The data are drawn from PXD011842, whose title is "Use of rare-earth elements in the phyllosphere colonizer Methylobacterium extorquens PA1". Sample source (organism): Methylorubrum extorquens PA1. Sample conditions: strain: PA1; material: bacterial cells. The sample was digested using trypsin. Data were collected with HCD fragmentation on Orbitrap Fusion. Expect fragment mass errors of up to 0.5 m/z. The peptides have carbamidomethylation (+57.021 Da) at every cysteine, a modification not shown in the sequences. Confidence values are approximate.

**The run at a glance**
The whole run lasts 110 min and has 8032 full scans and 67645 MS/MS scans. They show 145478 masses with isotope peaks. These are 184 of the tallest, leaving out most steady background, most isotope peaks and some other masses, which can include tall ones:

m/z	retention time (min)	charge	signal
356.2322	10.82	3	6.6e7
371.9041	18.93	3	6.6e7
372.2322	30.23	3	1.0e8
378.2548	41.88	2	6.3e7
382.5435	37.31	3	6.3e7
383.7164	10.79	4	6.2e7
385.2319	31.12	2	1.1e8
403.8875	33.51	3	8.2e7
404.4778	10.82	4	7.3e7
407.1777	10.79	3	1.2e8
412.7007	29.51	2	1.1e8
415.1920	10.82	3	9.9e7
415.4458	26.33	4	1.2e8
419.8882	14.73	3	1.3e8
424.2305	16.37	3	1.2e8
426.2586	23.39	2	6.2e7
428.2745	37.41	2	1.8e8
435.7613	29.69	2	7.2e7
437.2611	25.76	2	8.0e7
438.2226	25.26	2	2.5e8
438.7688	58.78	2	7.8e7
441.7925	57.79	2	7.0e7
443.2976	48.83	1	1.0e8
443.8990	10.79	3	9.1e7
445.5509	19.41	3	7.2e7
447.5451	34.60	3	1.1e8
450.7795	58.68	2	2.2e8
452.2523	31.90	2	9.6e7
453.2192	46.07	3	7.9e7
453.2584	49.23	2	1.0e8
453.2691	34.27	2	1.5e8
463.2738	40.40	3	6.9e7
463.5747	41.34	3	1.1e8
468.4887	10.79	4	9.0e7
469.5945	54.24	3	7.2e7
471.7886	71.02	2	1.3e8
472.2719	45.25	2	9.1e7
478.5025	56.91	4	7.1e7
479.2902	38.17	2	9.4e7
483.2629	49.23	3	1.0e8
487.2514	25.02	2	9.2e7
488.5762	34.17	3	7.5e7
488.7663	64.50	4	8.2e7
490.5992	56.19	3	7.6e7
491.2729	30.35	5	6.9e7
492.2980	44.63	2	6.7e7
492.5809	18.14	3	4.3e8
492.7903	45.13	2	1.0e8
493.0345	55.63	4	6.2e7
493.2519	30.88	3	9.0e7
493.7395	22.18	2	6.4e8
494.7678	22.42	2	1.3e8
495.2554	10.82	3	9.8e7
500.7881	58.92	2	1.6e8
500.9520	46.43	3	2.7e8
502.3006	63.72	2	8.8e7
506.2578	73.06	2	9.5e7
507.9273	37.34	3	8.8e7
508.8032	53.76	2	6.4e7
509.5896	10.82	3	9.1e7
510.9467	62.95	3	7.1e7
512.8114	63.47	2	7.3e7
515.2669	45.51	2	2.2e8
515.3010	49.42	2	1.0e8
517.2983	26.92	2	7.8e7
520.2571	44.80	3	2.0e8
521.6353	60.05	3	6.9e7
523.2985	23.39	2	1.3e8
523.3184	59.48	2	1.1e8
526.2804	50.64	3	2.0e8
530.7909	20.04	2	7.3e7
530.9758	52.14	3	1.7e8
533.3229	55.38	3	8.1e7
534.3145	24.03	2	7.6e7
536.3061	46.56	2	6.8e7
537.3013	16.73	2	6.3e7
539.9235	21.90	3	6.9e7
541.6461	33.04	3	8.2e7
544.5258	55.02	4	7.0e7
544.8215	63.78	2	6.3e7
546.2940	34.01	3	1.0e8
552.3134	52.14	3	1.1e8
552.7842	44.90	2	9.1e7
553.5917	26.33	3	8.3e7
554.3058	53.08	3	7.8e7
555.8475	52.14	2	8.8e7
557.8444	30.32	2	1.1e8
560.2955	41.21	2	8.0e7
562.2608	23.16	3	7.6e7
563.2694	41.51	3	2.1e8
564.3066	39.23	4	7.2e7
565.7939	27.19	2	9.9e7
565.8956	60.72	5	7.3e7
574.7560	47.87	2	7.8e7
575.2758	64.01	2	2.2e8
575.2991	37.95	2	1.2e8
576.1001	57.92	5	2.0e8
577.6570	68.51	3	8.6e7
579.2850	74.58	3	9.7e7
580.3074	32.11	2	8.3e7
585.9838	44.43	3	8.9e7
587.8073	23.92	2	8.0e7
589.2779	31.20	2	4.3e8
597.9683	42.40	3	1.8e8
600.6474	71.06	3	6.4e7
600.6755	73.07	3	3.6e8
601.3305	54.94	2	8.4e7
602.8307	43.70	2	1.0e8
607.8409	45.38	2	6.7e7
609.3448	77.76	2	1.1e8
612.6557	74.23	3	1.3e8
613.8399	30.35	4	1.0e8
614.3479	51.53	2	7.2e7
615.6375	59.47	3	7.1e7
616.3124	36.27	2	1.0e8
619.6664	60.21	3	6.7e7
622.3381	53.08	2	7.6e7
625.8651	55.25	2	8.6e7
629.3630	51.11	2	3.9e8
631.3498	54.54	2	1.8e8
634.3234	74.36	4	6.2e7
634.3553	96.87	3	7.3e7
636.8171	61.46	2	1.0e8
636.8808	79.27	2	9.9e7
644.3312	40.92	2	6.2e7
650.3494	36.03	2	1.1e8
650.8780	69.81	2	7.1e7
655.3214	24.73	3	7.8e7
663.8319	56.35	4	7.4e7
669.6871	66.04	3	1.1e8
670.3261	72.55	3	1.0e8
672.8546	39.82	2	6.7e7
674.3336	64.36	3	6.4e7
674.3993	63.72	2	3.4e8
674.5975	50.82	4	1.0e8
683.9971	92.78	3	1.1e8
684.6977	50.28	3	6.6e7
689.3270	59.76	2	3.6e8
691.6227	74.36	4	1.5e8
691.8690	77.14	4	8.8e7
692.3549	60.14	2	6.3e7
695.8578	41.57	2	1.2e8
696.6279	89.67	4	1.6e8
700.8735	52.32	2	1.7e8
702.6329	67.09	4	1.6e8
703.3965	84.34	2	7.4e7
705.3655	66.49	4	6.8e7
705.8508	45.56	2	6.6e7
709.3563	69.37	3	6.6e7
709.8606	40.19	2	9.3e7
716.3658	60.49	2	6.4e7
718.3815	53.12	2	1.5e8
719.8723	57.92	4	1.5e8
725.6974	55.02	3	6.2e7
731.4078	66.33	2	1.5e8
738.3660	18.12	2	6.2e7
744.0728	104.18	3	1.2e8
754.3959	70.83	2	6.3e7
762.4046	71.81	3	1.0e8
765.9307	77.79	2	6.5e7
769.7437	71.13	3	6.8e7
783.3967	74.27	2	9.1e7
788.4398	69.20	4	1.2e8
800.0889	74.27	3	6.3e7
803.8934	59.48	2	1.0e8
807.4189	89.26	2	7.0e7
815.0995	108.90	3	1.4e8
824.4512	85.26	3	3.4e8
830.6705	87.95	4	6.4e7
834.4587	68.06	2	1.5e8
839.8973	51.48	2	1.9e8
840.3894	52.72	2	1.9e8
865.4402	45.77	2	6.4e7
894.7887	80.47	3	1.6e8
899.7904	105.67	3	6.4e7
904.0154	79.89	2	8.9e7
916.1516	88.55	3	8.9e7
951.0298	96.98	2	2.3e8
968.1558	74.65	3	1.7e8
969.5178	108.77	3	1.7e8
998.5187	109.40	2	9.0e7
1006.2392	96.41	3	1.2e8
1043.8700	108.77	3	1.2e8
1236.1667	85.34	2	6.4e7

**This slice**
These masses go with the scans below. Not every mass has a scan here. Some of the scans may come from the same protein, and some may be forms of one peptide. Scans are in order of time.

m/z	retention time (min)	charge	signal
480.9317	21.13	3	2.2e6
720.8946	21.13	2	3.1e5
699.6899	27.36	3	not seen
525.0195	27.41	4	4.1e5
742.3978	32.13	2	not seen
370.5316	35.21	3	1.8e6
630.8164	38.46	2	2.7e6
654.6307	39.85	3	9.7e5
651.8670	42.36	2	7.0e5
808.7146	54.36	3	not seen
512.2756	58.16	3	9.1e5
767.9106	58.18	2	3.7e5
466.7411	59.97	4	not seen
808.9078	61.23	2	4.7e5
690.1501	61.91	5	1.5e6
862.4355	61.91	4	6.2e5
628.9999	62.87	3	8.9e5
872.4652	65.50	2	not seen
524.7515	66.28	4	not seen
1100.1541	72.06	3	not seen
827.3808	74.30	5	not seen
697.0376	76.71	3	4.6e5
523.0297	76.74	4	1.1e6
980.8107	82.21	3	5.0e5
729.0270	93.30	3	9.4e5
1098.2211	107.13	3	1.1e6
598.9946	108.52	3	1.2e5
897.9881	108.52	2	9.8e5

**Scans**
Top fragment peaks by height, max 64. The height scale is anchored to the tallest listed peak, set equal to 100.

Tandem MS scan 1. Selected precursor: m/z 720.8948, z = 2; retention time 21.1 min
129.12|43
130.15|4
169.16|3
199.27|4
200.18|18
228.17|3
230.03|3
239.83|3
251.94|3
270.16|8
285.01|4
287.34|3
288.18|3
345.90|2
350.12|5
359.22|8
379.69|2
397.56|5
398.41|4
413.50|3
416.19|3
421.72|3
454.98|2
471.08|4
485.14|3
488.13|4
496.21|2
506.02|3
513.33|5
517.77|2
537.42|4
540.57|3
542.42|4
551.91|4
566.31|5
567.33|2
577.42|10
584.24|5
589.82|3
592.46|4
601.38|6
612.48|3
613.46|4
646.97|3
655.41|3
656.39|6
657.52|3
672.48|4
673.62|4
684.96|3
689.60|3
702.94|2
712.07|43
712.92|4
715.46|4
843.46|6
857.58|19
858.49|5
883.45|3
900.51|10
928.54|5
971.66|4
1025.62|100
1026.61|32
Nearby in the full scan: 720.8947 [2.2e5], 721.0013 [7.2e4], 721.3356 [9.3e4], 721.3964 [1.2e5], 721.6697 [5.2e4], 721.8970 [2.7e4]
Labelled peaks: b3-18 270.16, b3 288.18, b4 416.19, b5-17 496.21, b6-18 566.31, y12^2 577.42, y6-17 601.38, y14^2 656.39, y7-17 672.48, prec-18^2 712.07, y9 857.58, y9 M+1 858.49, y10 928.54, y11 1025.62, y11 M+1 1026.61
Ranking:
#1 ESAKPAPAASAVVSR [0.99]
Protein: a variant or close relative of Vitamin B12-dependent ribonucleotide reductase (Mchl_1231, B7KQ83, Methylorubrum extorquens)

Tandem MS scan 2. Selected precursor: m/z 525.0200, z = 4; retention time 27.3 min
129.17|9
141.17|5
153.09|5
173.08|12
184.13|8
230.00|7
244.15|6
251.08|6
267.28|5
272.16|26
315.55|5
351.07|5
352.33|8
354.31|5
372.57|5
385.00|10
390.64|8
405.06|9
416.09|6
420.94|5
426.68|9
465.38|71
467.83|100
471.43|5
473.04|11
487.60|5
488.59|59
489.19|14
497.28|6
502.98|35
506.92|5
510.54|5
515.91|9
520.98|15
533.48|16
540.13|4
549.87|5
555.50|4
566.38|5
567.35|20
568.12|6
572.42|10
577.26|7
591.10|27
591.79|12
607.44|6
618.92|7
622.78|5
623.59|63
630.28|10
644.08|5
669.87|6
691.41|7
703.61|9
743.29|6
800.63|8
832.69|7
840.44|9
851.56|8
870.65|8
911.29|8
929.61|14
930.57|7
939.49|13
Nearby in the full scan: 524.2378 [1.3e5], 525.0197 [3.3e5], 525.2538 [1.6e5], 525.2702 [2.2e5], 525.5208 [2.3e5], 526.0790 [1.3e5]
Labelled peaks: b2 129.17, y6^2 352.33, y3 405.06, y8^2 465.38, prec-18^4 520.98, y4 533.48, y16^3 591.10, y17^3 623.59, y6 703.61, y7 832.69, y8 929.61, y8 M+1 930.57
Ranking:
#1 AGTPAAEREDAVPEAVKTER [0.99]
Protein: tRNA-2-methylthio-N(6)-dimethylallyladenosine synthase (miaB, A9VYZ9, Methylorubrum extorquens)

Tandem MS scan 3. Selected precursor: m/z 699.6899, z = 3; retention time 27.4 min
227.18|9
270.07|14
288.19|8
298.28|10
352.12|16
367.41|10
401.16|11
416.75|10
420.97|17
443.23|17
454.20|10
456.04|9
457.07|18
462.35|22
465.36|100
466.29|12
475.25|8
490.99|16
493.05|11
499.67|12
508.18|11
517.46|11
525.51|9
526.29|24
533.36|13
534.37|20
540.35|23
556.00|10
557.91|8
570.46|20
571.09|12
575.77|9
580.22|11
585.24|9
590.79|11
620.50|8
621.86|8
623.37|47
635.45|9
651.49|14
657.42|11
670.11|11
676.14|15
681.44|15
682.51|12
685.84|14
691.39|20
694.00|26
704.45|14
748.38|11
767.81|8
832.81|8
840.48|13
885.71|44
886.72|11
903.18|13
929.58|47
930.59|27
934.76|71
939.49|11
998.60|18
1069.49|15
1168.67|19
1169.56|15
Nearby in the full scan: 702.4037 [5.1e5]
The same neutral mass as scan 2, in a different charge state and at about the same time. Shared peaks include that scan's y4, y8, y8^2 and y17^3.
Labelled peaks: y8^2 465.36, y4 533.36, y17^3 623.37, prec-18^3 694.00, y16^2 885.71, y8 929.58, y8 M+1 930.59, y17^2 934.76, b10 998.60, b11 1069.49, b12 1168.67, b12 M+1 1169.56
Ranking:
#1 AGTPAAEREDAVPEAVKTER [0.90]
Protein: tRNA-2-methylthio-N(6)-dimethylallyladenosine synthase (miaB, A9VYZ9, Methylorubrum extorquens)

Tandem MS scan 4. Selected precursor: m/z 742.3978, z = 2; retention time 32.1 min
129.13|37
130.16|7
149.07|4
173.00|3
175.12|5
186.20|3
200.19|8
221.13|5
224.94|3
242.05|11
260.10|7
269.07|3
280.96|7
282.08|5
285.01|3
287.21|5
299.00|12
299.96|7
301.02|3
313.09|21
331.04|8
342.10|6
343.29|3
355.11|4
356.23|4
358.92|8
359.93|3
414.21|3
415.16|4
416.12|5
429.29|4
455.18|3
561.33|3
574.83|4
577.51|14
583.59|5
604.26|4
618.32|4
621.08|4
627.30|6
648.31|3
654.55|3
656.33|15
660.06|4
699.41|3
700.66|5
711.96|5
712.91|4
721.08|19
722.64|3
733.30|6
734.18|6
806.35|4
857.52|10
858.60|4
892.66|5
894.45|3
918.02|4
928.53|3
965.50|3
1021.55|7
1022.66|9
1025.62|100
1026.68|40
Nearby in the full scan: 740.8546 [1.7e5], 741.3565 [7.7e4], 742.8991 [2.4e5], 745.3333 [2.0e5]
Against scan 1, the neutral mass is about 43.01 Da heavier. Recurring here: that scan's y9, y10, y11, y12^2 and y14^2. Moved by the same mass: scan 1's b3 to 331.04.
Labelled peaks: b1 173.00, y1 175.12, b2-18 242.05, b2 260.10, b3-18 313.09, b3 331.04, y9^2 429.29, y12^2 577.51, y6 618.32, b6 627.30, y14^2 656.33, y9 857.52, y9 M+1 858.60, y10 928.53, y11 1025.62, y11 M+1 1026.68
Ranking:
#1 [Carbamyl]-ESAKPAPAASAVVSR [0.85]
#2 none of these [0.15]
Protein: a variant or close relative of Vitamin B12-dependent ribonucleotide reductase (Mchl_1231, B7KQ83, Methylorubrum extorquens)

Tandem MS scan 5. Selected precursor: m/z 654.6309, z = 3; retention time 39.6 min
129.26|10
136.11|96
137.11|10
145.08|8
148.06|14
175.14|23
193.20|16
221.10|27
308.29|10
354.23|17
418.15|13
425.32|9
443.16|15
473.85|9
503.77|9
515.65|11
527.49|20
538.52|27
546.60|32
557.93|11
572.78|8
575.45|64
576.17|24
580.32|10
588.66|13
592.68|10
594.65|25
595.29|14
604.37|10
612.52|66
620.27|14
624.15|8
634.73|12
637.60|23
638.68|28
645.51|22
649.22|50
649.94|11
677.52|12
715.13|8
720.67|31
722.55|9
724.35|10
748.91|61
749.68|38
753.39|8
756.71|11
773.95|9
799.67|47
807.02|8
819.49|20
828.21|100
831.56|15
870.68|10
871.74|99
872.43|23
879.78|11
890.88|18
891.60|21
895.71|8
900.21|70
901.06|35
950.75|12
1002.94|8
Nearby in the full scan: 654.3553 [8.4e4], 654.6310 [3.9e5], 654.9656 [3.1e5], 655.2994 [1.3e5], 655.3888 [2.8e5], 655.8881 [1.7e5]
Labelled peaks: Imm-Y 136.11, y1 175.14, a2 193.20, b2 221.10, b3 308.29, y3 418.15, y9^2 546.60, y5 604.37, y10^2 620.27, y12^2 720.67, b8 724.35, y13^2 748.91, y14^2 799.67, y15^2 828.21, y16^2 871.74, y17^2 900.21
Ranking:
#1 YGSGTGSNFSMLRGENER [0.99]
Protein: Vitamin B12-dependent ribonucleotide reductase (Mchl_1231, B7KQ83, Methylorubrum extorquens)

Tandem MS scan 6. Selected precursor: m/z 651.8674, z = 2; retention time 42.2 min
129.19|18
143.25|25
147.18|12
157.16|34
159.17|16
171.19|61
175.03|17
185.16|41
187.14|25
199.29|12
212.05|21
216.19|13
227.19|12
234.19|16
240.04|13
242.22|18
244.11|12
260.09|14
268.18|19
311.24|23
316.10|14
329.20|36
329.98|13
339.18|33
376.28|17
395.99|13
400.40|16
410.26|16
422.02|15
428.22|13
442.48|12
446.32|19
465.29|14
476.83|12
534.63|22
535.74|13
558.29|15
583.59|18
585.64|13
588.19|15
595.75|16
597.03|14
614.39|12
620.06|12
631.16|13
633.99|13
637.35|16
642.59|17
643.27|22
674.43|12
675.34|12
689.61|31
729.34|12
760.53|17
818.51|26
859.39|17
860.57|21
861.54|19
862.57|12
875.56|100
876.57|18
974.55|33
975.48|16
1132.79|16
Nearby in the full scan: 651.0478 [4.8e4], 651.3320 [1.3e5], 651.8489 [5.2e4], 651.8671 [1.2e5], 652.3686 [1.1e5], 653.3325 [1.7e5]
Labelled peaks: y1-18 129.19, a2 143.25, y1 147.18, b2 171.19, y2-18 216.19, y2 234.19, b3 242.22, b4-18 311.24, b4 329.20, a5 400.40, b5-18 410.26, b5 428.22, y4 446.32, b7 614.39, y7 689.61, y8 818.51, y9 875.56, y9 M+1 876.57, y10 974.55, y10 M+1 975.48, y12 1132.79
Ranking:
#1 VAASVGEGSVVISK [0.99]
Protein: Thioredoxin reductase (KEC54_25210, A0AAX3WDQ8, Methylorubrum extorquens)

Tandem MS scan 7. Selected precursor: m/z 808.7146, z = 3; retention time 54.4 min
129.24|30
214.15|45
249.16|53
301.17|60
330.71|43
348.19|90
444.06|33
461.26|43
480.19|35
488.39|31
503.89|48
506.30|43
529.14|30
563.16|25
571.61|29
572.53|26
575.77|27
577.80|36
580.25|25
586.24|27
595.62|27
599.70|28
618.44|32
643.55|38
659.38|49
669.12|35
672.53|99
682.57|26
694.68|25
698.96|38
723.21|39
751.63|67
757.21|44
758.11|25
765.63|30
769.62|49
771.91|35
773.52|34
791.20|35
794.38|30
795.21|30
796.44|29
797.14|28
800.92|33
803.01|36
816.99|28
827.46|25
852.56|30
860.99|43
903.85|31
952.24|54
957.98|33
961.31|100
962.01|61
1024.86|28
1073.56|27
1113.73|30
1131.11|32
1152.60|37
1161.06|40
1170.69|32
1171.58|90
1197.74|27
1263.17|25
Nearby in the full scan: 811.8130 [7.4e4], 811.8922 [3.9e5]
Labelled peaks: y5 571.61, y11^2 643.55, b7 791.20, prec-18^3 803.01, y17^2 961.31, y9 1073.56
Ranking:
#1 WETSTDAYGQLVGCWVTTPPR [0.90]
Protein: Uncharacterized protein (KEC54_21875, A0AAX3WBV0, Methylorubrum extorquens)

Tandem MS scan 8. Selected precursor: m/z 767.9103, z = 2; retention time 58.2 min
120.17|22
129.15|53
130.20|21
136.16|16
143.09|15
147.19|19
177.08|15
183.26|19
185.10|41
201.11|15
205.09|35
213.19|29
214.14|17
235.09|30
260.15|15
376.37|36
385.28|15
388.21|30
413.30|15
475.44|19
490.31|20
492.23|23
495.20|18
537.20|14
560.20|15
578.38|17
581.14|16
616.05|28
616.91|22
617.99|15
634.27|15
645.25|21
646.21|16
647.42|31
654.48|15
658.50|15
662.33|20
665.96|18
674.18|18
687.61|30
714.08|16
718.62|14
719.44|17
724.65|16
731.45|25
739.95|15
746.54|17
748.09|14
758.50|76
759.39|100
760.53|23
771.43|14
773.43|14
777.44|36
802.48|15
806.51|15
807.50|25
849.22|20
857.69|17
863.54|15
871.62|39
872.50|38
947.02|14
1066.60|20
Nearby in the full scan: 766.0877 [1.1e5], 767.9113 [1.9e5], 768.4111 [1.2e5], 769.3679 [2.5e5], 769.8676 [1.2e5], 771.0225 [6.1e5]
Labelled peaks: Imm-F 120.17, y1-18 129.15, y1 147.19, a2 177.08, b2 205.09, y2 260.15, y4 388.21, b6-17 647.42, y13^2 665.96, y7 687.61, y8 758.50, b7 777.44, y9 871.62
Ranking:
#1 GFTDDKIAAVEAGLK [0.99]
Protein: Vitamin B12-dependent ribonucleotide reductase (Mchl_1231, B7KQ83, Methylorubrum extorquens)

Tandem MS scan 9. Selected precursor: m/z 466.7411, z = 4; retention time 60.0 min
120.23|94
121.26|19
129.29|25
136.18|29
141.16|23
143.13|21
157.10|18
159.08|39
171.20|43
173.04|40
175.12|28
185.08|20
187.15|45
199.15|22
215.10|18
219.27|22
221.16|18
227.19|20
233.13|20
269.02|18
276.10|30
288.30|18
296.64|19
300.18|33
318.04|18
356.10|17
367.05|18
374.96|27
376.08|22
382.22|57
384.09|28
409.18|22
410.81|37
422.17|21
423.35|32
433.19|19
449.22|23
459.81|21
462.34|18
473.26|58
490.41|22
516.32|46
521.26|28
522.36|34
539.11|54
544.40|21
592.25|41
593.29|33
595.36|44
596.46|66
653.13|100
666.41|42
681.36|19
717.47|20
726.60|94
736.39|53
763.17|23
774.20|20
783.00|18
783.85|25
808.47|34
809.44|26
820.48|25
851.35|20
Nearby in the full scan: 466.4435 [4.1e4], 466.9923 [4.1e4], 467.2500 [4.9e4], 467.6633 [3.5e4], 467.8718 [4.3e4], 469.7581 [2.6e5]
Labelled peaks: Imm-F 120.23, a2 143.13, y1-18 157.10, b2 171.20, y1 175.12, b3 300.18, y3 423.35, prec-18^4 462.34, y8^2 473.26, y13^3 522.36, y9^2 539.11, y10^2 596.46, y11^2 653.13, y12^2 726.60, b14-18^2 763.17, y13^2 783.00, y7 808.47
Ranking:
#1 LGEIFIDMHKEGATFR [0.99]
Protein: Vitamin B12-dependent ribonucleotide reductase (Mchl_1231, B7KQ83, Methylorubrum extorquens)

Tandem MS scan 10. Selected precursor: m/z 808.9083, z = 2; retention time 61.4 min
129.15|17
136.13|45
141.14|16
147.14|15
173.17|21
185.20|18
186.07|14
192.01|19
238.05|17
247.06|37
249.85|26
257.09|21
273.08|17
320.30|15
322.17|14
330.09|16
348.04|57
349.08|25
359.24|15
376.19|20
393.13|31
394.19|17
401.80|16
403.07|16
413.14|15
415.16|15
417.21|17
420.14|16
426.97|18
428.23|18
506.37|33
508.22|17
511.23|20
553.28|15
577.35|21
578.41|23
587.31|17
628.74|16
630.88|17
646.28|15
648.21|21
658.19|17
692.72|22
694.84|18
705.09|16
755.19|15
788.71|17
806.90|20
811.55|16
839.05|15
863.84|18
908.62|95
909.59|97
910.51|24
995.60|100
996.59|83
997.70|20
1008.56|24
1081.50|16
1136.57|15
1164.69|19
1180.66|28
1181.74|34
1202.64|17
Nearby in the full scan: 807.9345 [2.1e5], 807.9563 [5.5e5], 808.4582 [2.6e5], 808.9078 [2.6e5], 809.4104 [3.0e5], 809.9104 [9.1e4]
Labelled peaks: b2-18 247.06, y2 322.17, y3 393.13, y4 506.37, y5 577.35, y7 811.55, y8 908.62, y9 995.60, y11 1180.66
Ranking:
#1 YTTAGQSPYAAIAFR [0.99]
Protein: Vitamin B12-dependent ribonucleotide reductase (Mchl_1231, B7KQ83, Methylorubrum extorquens)

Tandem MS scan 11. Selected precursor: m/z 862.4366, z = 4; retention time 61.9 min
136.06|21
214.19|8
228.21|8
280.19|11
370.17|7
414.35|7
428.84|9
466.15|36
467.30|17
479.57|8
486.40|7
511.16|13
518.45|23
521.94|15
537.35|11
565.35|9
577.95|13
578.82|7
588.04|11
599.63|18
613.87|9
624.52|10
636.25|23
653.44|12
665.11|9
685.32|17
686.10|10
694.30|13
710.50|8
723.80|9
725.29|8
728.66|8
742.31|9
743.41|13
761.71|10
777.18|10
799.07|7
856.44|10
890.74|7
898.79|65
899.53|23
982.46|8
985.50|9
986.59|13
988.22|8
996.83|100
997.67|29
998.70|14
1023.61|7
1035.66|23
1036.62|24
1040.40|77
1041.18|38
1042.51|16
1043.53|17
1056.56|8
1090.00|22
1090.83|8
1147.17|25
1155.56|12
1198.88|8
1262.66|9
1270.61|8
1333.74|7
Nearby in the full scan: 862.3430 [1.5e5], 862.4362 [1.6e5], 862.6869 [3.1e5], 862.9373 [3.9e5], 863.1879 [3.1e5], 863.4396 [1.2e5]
Labelled peaks: Imm-Y 136.06, b3 280.19, y7^2 370.17, b9^2 428.84, b5 466.15, y5 511.16, y10^2 518.45, b11^2 521.94, a6 537.35, b6 565.35, y17^3 599.63, y6 624.52, b7 636.25, b15^2 728.66, b16^2 777.18, b9 856.44, y17^2 898.79, b10 985.50, y19^2 996.83, y10 1035.66, y20^2 1040.40, b11 1042.51, y21^2 1090.00, b12 1155.56, y12 1262.66, y13 1333.74
Ranking:
#1 AAHGEVAGYEGLNVSPVPLDHANIPQADIGAHAR [0.99]
Protein: Vitamin B12-dependent ribonucleotide reductase (Mchl_1231, B7KQ83, Methylorubrum extorquens)

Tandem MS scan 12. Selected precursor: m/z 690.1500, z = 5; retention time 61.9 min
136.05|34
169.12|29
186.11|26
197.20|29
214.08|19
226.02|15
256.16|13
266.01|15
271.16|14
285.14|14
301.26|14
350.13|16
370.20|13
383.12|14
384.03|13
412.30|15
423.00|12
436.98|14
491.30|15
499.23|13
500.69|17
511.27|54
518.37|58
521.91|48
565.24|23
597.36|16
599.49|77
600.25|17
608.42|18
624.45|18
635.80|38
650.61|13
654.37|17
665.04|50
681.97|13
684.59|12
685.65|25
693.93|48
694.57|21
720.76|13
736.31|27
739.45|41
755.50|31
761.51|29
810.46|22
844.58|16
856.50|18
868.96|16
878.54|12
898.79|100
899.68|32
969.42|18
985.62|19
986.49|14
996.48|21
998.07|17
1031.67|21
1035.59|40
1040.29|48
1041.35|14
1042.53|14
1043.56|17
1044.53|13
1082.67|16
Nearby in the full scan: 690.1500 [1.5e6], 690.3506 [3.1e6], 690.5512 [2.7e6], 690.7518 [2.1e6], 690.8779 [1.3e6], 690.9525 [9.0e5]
The same neutral mass as scan 11, at another charge and at about the same time. The peaks in common include scan 11's y6, y7^2, y10, y10^2, y17^2, y17^3, y19^2 and y20^2.
Labelled peaks: Imm-Y 136.05, b4^2 169.12, y5^2 256.16, y7^2 370.20, y3 383.12, y5 511.27, y10^2 518.37, b11^2 521.91, b6 565.24, y17^3 599.49, y6 624.45, b13^2 635.80, y19^3 665.04, y20^3 693.93, y7 739.45, y8 810.46, b9 856.50, y17^2 898.79, y19^2 996.48, y10 1035.59, y20^2 1040.29
Ranking:
#1 AAHGEVAGYEGLNVSPVPLDHANIPQADIGAHAR [0.99]
Protein: Vitamin B12-dependent ribonucleotide reductase (Mchl_1231, B7KQ83, Methylorubrum extorquens)

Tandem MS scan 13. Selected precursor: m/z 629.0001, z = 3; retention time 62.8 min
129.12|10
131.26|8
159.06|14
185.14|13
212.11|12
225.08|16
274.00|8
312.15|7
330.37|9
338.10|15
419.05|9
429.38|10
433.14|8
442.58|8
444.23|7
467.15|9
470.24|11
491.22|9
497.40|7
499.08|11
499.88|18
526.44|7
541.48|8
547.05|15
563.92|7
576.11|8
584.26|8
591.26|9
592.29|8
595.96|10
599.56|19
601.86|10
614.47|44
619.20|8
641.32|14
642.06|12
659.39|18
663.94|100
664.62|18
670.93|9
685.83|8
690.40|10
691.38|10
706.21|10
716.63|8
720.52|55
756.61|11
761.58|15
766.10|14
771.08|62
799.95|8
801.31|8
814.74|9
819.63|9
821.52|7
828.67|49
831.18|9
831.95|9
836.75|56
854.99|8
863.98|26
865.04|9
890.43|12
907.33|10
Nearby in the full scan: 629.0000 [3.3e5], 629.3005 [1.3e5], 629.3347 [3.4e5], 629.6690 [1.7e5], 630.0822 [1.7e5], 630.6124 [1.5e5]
Labelled peaks: b2 159.06, b3-18 212.11, y3 419.05, y9^2 563.92, y10^2 614.47, y11^2 663.94, y12^2 720.52, y13^2 771.08, y6 801.31, y14^2 828.67, y15^2 863.98, y16^2 907.33
Ranking:
#1 ASADTIVTEVPRPEMLR [0.99]
Protein: Thioredoxin reductase (KEC54_25210, A0AAX3WDQ8, Methylorubrum extorquens)

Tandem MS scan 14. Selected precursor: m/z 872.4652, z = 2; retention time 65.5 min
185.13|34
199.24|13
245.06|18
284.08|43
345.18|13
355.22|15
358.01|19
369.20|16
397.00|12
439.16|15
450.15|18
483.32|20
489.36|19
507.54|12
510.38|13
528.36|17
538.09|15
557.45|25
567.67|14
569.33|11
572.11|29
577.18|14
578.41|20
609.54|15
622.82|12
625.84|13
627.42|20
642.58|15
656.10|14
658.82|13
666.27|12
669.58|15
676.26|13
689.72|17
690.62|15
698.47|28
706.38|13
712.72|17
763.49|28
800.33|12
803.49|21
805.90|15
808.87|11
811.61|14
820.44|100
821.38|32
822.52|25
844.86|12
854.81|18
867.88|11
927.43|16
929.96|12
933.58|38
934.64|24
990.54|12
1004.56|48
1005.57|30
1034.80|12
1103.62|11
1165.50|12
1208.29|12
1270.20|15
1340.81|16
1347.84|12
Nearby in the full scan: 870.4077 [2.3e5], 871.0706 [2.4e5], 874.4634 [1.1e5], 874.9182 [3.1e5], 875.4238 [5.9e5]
Labelled peaks: b2 185.13, b3 284.08, a4 369.20, y4 450.15, y5-18 489.36, y5 507.54, y6 578.41, y7 706.38, y8 763.49, y9-17 803.49, b8 811.61, y9 820.44, y9 M+1 821.38, y10 933.58, y10 M+1 934.64, y11 1004.56, y11 M+1 1005.57, y12 1103.62, y14 1347.84
Ranking:
#1 ALVIEDVAIGGQAGTSSR [0.99]
Protein: Thioredoxin reductase (KEC54_25210, A0AAX3WDQ8, Methylorubrum extorquens)

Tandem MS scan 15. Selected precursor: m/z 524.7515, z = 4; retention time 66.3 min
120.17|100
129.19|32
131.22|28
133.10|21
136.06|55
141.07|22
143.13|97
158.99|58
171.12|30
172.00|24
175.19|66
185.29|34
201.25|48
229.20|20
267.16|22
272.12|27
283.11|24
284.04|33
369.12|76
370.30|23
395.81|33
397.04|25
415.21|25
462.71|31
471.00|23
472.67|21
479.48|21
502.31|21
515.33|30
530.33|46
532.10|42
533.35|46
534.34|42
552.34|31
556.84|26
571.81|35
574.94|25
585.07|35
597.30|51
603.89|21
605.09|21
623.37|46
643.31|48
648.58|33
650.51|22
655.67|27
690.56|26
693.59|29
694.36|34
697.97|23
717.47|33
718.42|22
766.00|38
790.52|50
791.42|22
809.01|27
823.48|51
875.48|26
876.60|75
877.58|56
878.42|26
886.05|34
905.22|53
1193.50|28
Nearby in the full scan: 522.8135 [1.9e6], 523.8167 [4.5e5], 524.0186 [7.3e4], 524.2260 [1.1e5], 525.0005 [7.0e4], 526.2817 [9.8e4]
Labelled peaks: Imm-F 120.17, y1-18 129.19, a2 131.22, Imm-Y 136.06, b2-18 141.07, b2 158.99, y2-17 267.16, y2 284.04, y3 415.21, y12^3 472.67, y4 530.33, b11^2 597.30, y15^3 603.89, y5 643.31, y13^2 766.00, y6 790.52, y6 M+1 791.42, y14^2 823.48, y15^2 905.22, b11 1193.50
Ranking:
#1 TGEYDDGRLGEIFIDMHK [0.98]
Protein: Vitamin B12-dependent ribonucleotide reductase (Mchl_1231, B7KQ83, Methylorubrum extorquens)

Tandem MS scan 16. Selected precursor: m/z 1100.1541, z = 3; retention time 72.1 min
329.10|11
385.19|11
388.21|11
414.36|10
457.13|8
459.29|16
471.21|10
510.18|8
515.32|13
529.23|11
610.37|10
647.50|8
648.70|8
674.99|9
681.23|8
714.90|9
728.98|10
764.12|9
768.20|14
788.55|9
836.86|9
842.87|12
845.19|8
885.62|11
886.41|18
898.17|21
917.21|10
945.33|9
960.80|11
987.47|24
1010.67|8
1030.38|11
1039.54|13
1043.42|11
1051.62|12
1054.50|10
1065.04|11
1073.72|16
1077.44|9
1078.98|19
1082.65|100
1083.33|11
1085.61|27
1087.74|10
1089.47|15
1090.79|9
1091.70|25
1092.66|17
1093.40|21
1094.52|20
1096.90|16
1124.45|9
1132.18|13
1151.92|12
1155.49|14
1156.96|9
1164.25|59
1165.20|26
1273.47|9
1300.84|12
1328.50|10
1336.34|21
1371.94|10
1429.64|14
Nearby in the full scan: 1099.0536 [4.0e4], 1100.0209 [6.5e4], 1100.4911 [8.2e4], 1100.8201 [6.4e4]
Labelled peaks: y5 515.32, b6-18 610.37, y17^2 1030.38, b21-18^2 1091.70, y20^2 1164.25, y23^2 1300.84, y11 1328.50, y24^2 1336.34
Ranking:
#1 IGEAAWASADPGLHFNTTMNDWHTCPEGGR [0.90]
Protein: Vitamin B12-dependent ribonucleotide reductase (Mchl_1231, B7KQ83, Methylorubrum extorquens)

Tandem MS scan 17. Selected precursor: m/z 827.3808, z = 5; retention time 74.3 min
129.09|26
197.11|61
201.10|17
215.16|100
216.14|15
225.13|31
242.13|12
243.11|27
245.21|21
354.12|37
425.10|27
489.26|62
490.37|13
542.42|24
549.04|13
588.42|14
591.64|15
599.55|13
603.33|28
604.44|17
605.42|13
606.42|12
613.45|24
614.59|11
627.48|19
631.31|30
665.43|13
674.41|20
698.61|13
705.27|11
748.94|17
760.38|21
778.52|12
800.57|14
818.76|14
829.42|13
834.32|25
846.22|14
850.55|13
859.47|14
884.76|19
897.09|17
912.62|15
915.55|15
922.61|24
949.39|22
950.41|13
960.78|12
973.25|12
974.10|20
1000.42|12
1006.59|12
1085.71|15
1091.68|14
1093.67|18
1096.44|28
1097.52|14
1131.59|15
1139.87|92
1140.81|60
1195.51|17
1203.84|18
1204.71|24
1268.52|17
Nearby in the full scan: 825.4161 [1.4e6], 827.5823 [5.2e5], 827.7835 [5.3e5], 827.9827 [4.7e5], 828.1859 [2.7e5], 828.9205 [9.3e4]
Labelled peaks: a2 215.16, b2-18 225.13, b2 243.11, y4^2 245.21, b3-18 354.12, y4 489.26, y4 M+1 490.37, y5 603.33, b12^2 627.48, y6 674.41, y19^3 760.38, y7 834.32, y15^2 897.09, y8 949.39, y8 M+1 950.41, y9 1096.44, y9 M+1 1097.52, y19^2 1139.87, y10 1195.51, y21^2 1203.84
Ranking:
#1 EIEAANTHVCGAMTLEGAPFLKPEHYAVFDCANPCGR [0.90]
Protein: Vitamin B12-dependent ribonucleotide reductase (Mchl_1231, B7KQ83, Methylorubrum extorquens)

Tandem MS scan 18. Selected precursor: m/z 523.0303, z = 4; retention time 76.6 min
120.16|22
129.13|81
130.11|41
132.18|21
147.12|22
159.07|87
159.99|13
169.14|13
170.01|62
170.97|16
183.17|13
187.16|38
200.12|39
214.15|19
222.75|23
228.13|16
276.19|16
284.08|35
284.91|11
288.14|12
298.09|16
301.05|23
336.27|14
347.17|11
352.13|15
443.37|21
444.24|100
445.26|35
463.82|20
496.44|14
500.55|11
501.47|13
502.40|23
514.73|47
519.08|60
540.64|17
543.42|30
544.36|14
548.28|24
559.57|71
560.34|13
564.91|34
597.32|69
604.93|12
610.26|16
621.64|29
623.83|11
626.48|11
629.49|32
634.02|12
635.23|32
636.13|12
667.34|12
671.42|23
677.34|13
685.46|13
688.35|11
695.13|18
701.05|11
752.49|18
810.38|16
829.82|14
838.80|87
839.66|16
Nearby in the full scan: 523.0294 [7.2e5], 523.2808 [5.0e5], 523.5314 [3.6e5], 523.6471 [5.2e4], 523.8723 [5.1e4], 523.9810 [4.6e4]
Labelled peaks: Imm-F 120.16, y1-18 129.13, y1 147.12, Imm-W 159.07, y4^2 222.75, y2 276.19, b2-17 284.08, b2 301.05, y6^2 336.27, y3 347.17, y4 444.24, y4 M+1 445.26, y5 543.42, y5 M+1 544.36, y15^3 559.57, y10^2 564.91, y16^3 597.32, y11^2 621.64, y17^3 635.23, y6 671.42, y12^2 695.13, y13^2 752.49, y15^2 838.80
Ranking:
#1 WNLGDDFLKDTLKVPAEK [0.99]
Protein: Vitamin B12-dependent ribonucleotide reductase (Mchl_1231, B7KQ83, Methylorubrum extorquens)

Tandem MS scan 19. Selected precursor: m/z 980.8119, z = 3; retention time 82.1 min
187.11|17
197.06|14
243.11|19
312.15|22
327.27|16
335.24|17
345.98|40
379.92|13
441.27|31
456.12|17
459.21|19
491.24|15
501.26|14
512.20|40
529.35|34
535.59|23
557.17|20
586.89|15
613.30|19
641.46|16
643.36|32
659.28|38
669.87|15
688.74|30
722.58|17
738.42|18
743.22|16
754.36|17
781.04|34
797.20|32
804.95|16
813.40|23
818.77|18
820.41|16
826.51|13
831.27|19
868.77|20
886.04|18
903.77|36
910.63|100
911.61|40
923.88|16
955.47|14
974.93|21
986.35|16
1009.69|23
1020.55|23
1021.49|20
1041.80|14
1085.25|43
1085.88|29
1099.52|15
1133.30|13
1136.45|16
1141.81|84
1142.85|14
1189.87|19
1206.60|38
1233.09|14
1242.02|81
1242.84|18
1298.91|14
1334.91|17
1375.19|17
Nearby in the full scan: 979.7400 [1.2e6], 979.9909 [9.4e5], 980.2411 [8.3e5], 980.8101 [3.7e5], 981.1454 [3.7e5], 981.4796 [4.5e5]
Labelled peaks: b3 345.98, b4-18 441.27, b4 459.21, y10^2 491.24, b5-18 512.20, y5 529.35, y6 643.36, b6 659.28, b7-18 754.36, y16-18^2 781.04, y8 or b16-18^2 813.40, y17^2 818.77, y19^2 903.77, y9 910.63, y9 M+1 911.61, prec-18^3 974.93, y21^2 1020.55, y22^2 1085.25, y23^2 1141.81, b11 or b24^2 1206.60, y25^2 1242.02
Ranking:
#1 ESEIAEIEAYAVGHGSMGQAPAVNPGSLR [0.99]
Protein: a variant or close relative of Vitamin B12-dependent ribonucleotide reductase (Mchl_1231, B7KQ83, Methylorubrum extorquens)

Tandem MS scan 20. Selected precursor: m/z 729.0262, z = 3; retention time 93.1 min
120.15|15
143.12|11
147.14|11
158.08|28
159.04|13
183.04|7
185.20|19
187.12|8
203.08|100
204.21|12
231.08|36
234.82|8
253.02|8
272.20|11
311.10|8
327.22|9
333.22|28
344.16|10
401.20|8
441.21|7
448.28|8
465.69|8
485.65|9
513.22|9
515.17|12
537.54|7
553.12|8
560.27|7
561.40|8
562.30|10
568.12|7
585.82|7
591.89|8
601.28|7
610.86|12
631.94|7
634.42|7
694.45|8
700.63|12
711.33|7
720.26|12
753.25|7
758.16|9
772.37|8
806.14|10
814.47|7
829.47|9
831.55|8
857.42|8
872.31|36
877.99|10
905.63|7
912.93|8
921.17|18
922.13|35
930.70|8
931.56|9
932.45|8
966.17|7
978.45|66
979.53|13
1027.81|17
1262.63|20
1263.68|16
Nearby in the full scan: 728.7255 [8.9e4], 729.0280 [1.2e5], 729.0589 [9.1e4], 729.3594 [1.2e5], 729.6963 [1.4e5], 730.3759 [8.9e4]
Labelled peaks: Imm-F 120.15, y1 147.14, a2 203.08, b2 231.08, y2 333.22, b3 344.16, y3 448.28, y4 561.40, y10^2 631.94, y11^2 700.63, y12^2 758.16, y13^2 814.47, y14^2 872.31, y16^2 978.45, y17^2 1027.81, y10 1262.63, y10 M+1 1263.68
Ranking:
#1 MVIVDIDHPDVENFIDWK [0.99]
Protein: Vitamin B12-dependent ribonucleotide reductase (Mchl_1231, B7KQ83, Methylorubrum extorquens)

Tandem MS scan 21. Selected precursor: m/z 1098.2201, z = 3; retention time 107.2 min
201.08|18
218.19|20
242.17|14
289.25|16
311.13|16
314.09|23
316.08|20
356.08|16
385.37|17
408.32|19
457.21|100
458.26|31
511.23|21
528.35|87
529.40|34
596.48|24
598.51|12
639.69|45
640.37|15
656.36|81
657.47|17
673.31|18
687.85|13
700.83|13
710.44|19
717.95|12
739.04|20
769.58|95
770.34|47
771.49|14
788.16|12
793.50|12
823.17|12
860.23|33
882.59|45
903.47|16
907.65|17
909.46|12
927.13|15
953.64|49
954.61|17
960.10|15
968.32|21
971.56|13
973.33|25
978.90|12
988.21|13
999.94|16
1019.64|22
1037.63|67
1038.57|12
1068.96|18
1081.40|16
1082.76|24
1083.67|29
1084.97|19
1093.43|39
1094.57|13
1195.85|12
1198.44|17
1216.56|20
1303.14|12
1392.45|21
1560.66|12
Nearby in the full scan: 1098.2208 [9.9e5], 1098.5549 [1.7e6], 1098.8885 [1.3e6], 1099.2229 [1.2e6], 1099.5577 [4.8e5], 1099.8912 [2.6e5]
Labelled peaks: b2 201.08, y2 218.19, y3 289.25, b3-18 311.13, y8^2 385.37, b4-18 408.32, y5 457.21, y5 M+1 458.26, y6 528.35, y6 M+1 529.40, y12^2 598.51, y7 656.36, y7 M+1 657.47, y8 769.58, b8-18 793.50, y9 882.59, y10 953.64, y10 M+1 954.61, b10-18 1019.64, b10 1037.63, b10 M+1 1038.57, y11 1082.76, y21^2 1093.43, y12 1195.85
Ranking:
#1 LSQPLNSALIADDEEDADEALEAIIQAPAAAK [0.90]
Protein: Vitamin B12-dependent ribonucleotide reductase (Mchl_1231, B7KQ83, Methylorubrum extorquens)

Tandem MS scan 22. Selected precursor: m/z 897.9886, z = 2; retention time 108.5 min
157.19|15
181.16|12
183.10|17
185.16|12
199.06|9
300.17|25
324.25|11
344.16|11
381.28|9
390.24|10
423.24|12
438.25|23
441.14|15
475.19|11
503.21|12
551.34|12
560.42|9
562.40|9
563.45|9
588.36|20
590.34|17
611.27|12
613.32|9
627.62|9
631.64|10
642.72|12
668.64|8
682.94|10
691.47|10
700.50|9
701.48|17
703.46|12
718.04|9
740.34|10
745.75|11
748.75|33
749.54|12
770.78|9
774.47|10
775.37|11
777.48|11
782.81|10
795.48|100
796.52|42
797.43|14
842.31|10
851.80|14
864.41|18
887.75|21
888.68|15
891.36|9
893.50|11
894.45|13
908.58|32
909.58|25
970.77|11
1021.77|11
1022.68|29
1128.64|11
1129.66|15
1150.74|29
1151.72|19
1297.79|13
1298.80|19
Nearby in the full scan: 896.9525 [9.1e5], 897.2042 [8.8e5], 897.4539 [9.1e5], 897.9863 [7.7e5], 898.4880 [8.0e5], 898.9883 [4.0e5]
Labelled peaks: a2 157.19, b2 185.16, b3 300.17, y3 381.28, y4 438.25, y5 551.34, y13^2 748.75, b7 774.47, y7-18 777.48, y7 795.48, y7 M+1 796.52, y8 908.58, y9 1021.77, y10 1150.74, y10 M+1 1151.72, y11 1297.79
Ranking:
#1 LADPTFELLPFLGFSK [0.99]
Protein: Vitamin B12-dependent ribonucleotide reductase (Mchl_1231, B7KQ83, Methylorubrum extorquens)

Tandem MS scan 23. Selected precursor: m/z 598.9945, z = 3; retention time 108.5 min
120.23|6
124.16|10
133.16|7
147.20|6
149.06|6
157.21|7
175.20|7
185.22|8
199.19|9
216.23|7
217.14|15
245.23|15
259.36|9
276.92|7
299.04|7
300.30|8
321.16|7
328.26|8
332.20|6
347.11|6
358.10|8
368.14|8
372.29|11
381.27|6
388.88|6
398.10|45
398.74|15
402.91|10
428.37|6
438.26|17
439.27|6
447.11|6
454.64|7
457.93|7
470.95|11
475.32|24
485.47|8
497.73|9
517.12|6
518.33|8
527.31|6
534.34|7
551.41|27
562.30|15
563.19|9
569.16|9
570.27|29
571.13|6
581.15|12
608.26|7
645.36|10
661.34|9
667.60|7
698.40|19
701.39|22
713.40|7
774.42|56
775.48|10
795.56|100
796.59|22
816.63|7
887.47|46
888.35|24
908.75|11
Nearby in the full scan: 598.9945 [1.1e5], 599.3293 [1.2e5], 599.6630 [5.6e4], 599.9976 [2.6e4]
The same neutral mass as scan 22, in a different charge state and at about the same time. The peaks in common include scan 22's b2, b3, b7, y3, y4, y5 and y7.
Labelled peaks: Imm-F 120.23, y1 147.20, a2 157.21, b2 185.22, y2-18 216.23, y2-17 217.14, b3 300.30, y3 381.27, y7^2 398.10, y4 438.26, y4 M+1 439.27, y5-17 534.34, y5 551.41, b6 645.36, y6 698.40, b7 774.42, b7 M+1 775.48, y7 795.56, y7 M+1 796.59, b8 887.47, b8 M+1 888.35
Ranking:
#1 LADPTFELLPFLGFSK [0.99]
Protein: Vitamin B12-dependent ribonucleotide reductase (Mchl_1231, B7KQ83, Methylorubrum extorquens)

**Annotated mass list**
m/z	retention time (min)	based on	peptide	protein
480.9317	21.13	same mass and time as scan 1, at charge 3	ESAKPAPAASAVVSR	a variant or close relative of Vitamin B12-dependent ribonucleotide reductase (B7KQ83)
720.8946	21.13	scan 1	ESAKPAPAASAVVSR	a variant or close relative of Vitamin B12-dependent ribonucleotide reductase (B7KQ83)
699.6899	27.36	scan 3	AGTPAAEREDAVPEAVKTER	miaB
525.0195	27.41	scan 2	AGTPAAEREDAVPEAVKTER	miaB
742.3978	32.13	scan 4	[Carbamyl]-ESAKPAPAASAVVSR	a variant or close relative of Vitamin B12-dependent ribonucleotide reductase (B7KQ83)
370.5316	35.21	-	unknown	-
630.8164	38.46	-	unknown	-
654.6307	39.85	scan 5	YGSGTGSNFSMLRGENER	Vitamin B12-dependent ribonucleotide reductase (B7KQ83)
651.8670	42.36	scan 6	VAASVGEGSVVISK	Thioredoxin reductase (A0AAX3WDQ8)
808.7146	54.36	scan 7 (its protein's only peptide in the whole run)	WETSTDAYGQLVGCWVTTPPR	Uncharacterized protein (A0AAX3WBV0) (rests on one peptide)
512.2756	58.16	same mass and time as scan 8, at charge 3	GFTDDKIAAVEAGLK	Vitamin B12-dependent ribonucleotide reductase (B7KQ83)
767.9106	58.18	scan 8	GFTDDKIAAVEAGLK	Vitamin B12-dependent ribonucleotide reductase (B7KQ83)
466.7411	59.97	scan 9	LGEIFIDMHKEGATFR	Vitamin B12-dependent ribonucleotide reductase (B7KQ83)
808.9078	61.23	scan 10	YTTAGQSPYAAIAFR	Vitamin B12-dependent ribonucleotide reductase (B7KQ83)
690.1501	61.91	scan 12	AAHGEVAGYEGLNVSPVPLDHANIPQADIGAHAR	Vitamin B12-dependent ribonucleotide reductase (B7KQ83)
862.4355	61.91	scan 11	AAHGEVAGYEGLNVSPVPLDHANIPQADIGAHAR	Vitamin B12-dependent ribonucleotide reductase (B7KQ83)
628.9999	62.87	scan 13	ASADTIVTEVPRPEMLR	Thioredoxin reductase (A0AAX3WDQ8)
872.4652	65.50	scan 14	ALVIEDVAIGGQAGTSSR	Thioredoxin reductase (A0AAX3WDQ8)
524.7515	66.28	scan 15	TGEYDDGRLGEIFIDMHK	Vitamin B12-dependent ribonucleotide reductase (B7KQ83)
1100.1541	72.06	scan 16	IGEAAWASADPGLHFNTTMNDWHTCPEGGR	Vitamin B12-dependent ribonucleotide reductase (B7KQ83)
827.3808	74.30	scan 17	EIEAANTHVCGAMTLEGAPFLKPEHYAVFDCANPCGR	Vitamin B12-dependent ribonucleotide reductase (B7KQ83)
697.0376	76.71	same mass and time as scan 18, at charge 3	WNLGDDFLKDTLKVPAEK	Vitamin B12-dependent ribonucleotide reductase (B7KQ83)
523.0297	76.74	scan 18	WNLGDDFLKDTLKVPAEK	Vitamin B12-dependent ribonucleotide reductase (B7KQ83)
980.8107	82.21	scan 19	ESEIAEIEAYAVGHGSMGQAPAVNPGSLR	a variant or close relative of Vitamin B12-dependent ribonucleotide reductase (B7KQ83)
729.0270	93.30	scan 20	MVIVDIDHPDVENFIDWK	Vitamin B12-dependent ribonucleotide reductase (B7KQ83)
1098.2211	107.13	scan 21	LSQPLNSALIADDEEDADEALEAIIQAPAAAK	Vitamin B12-dependent ribonucleotide reductase (B7KQ83)
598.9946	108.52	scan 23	LADPTFELLPFLGFSK	Vitamin B12-dependent ribonucleotide reductase (B7KQ83)
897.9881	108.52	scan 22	LADPTFELLPFLGFSK	Vitamin B12-dependent ribonucleotide reductase (B7KQ83)

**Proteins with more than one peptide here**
- Scans 1, 4, 5, 8, 9, 10, 11, 12, 15, 16, 17, 18, 19, 20, 21, 22 and 23: 14 peptides of Vitamin B12-dependent ribonucleotide reductase (Mchl_1231, B7KQ83, Methylorubrum extorquens) or of its close relatives.
- Scans 6, 13 and 14: 3 peptides of Thioredoxin reductase (KEC54_25210, A0AAX3WDQ8, Methylorubrum extorquens). These scans cover residues 96-112, 251-268 and 518-531 of its 538 residues.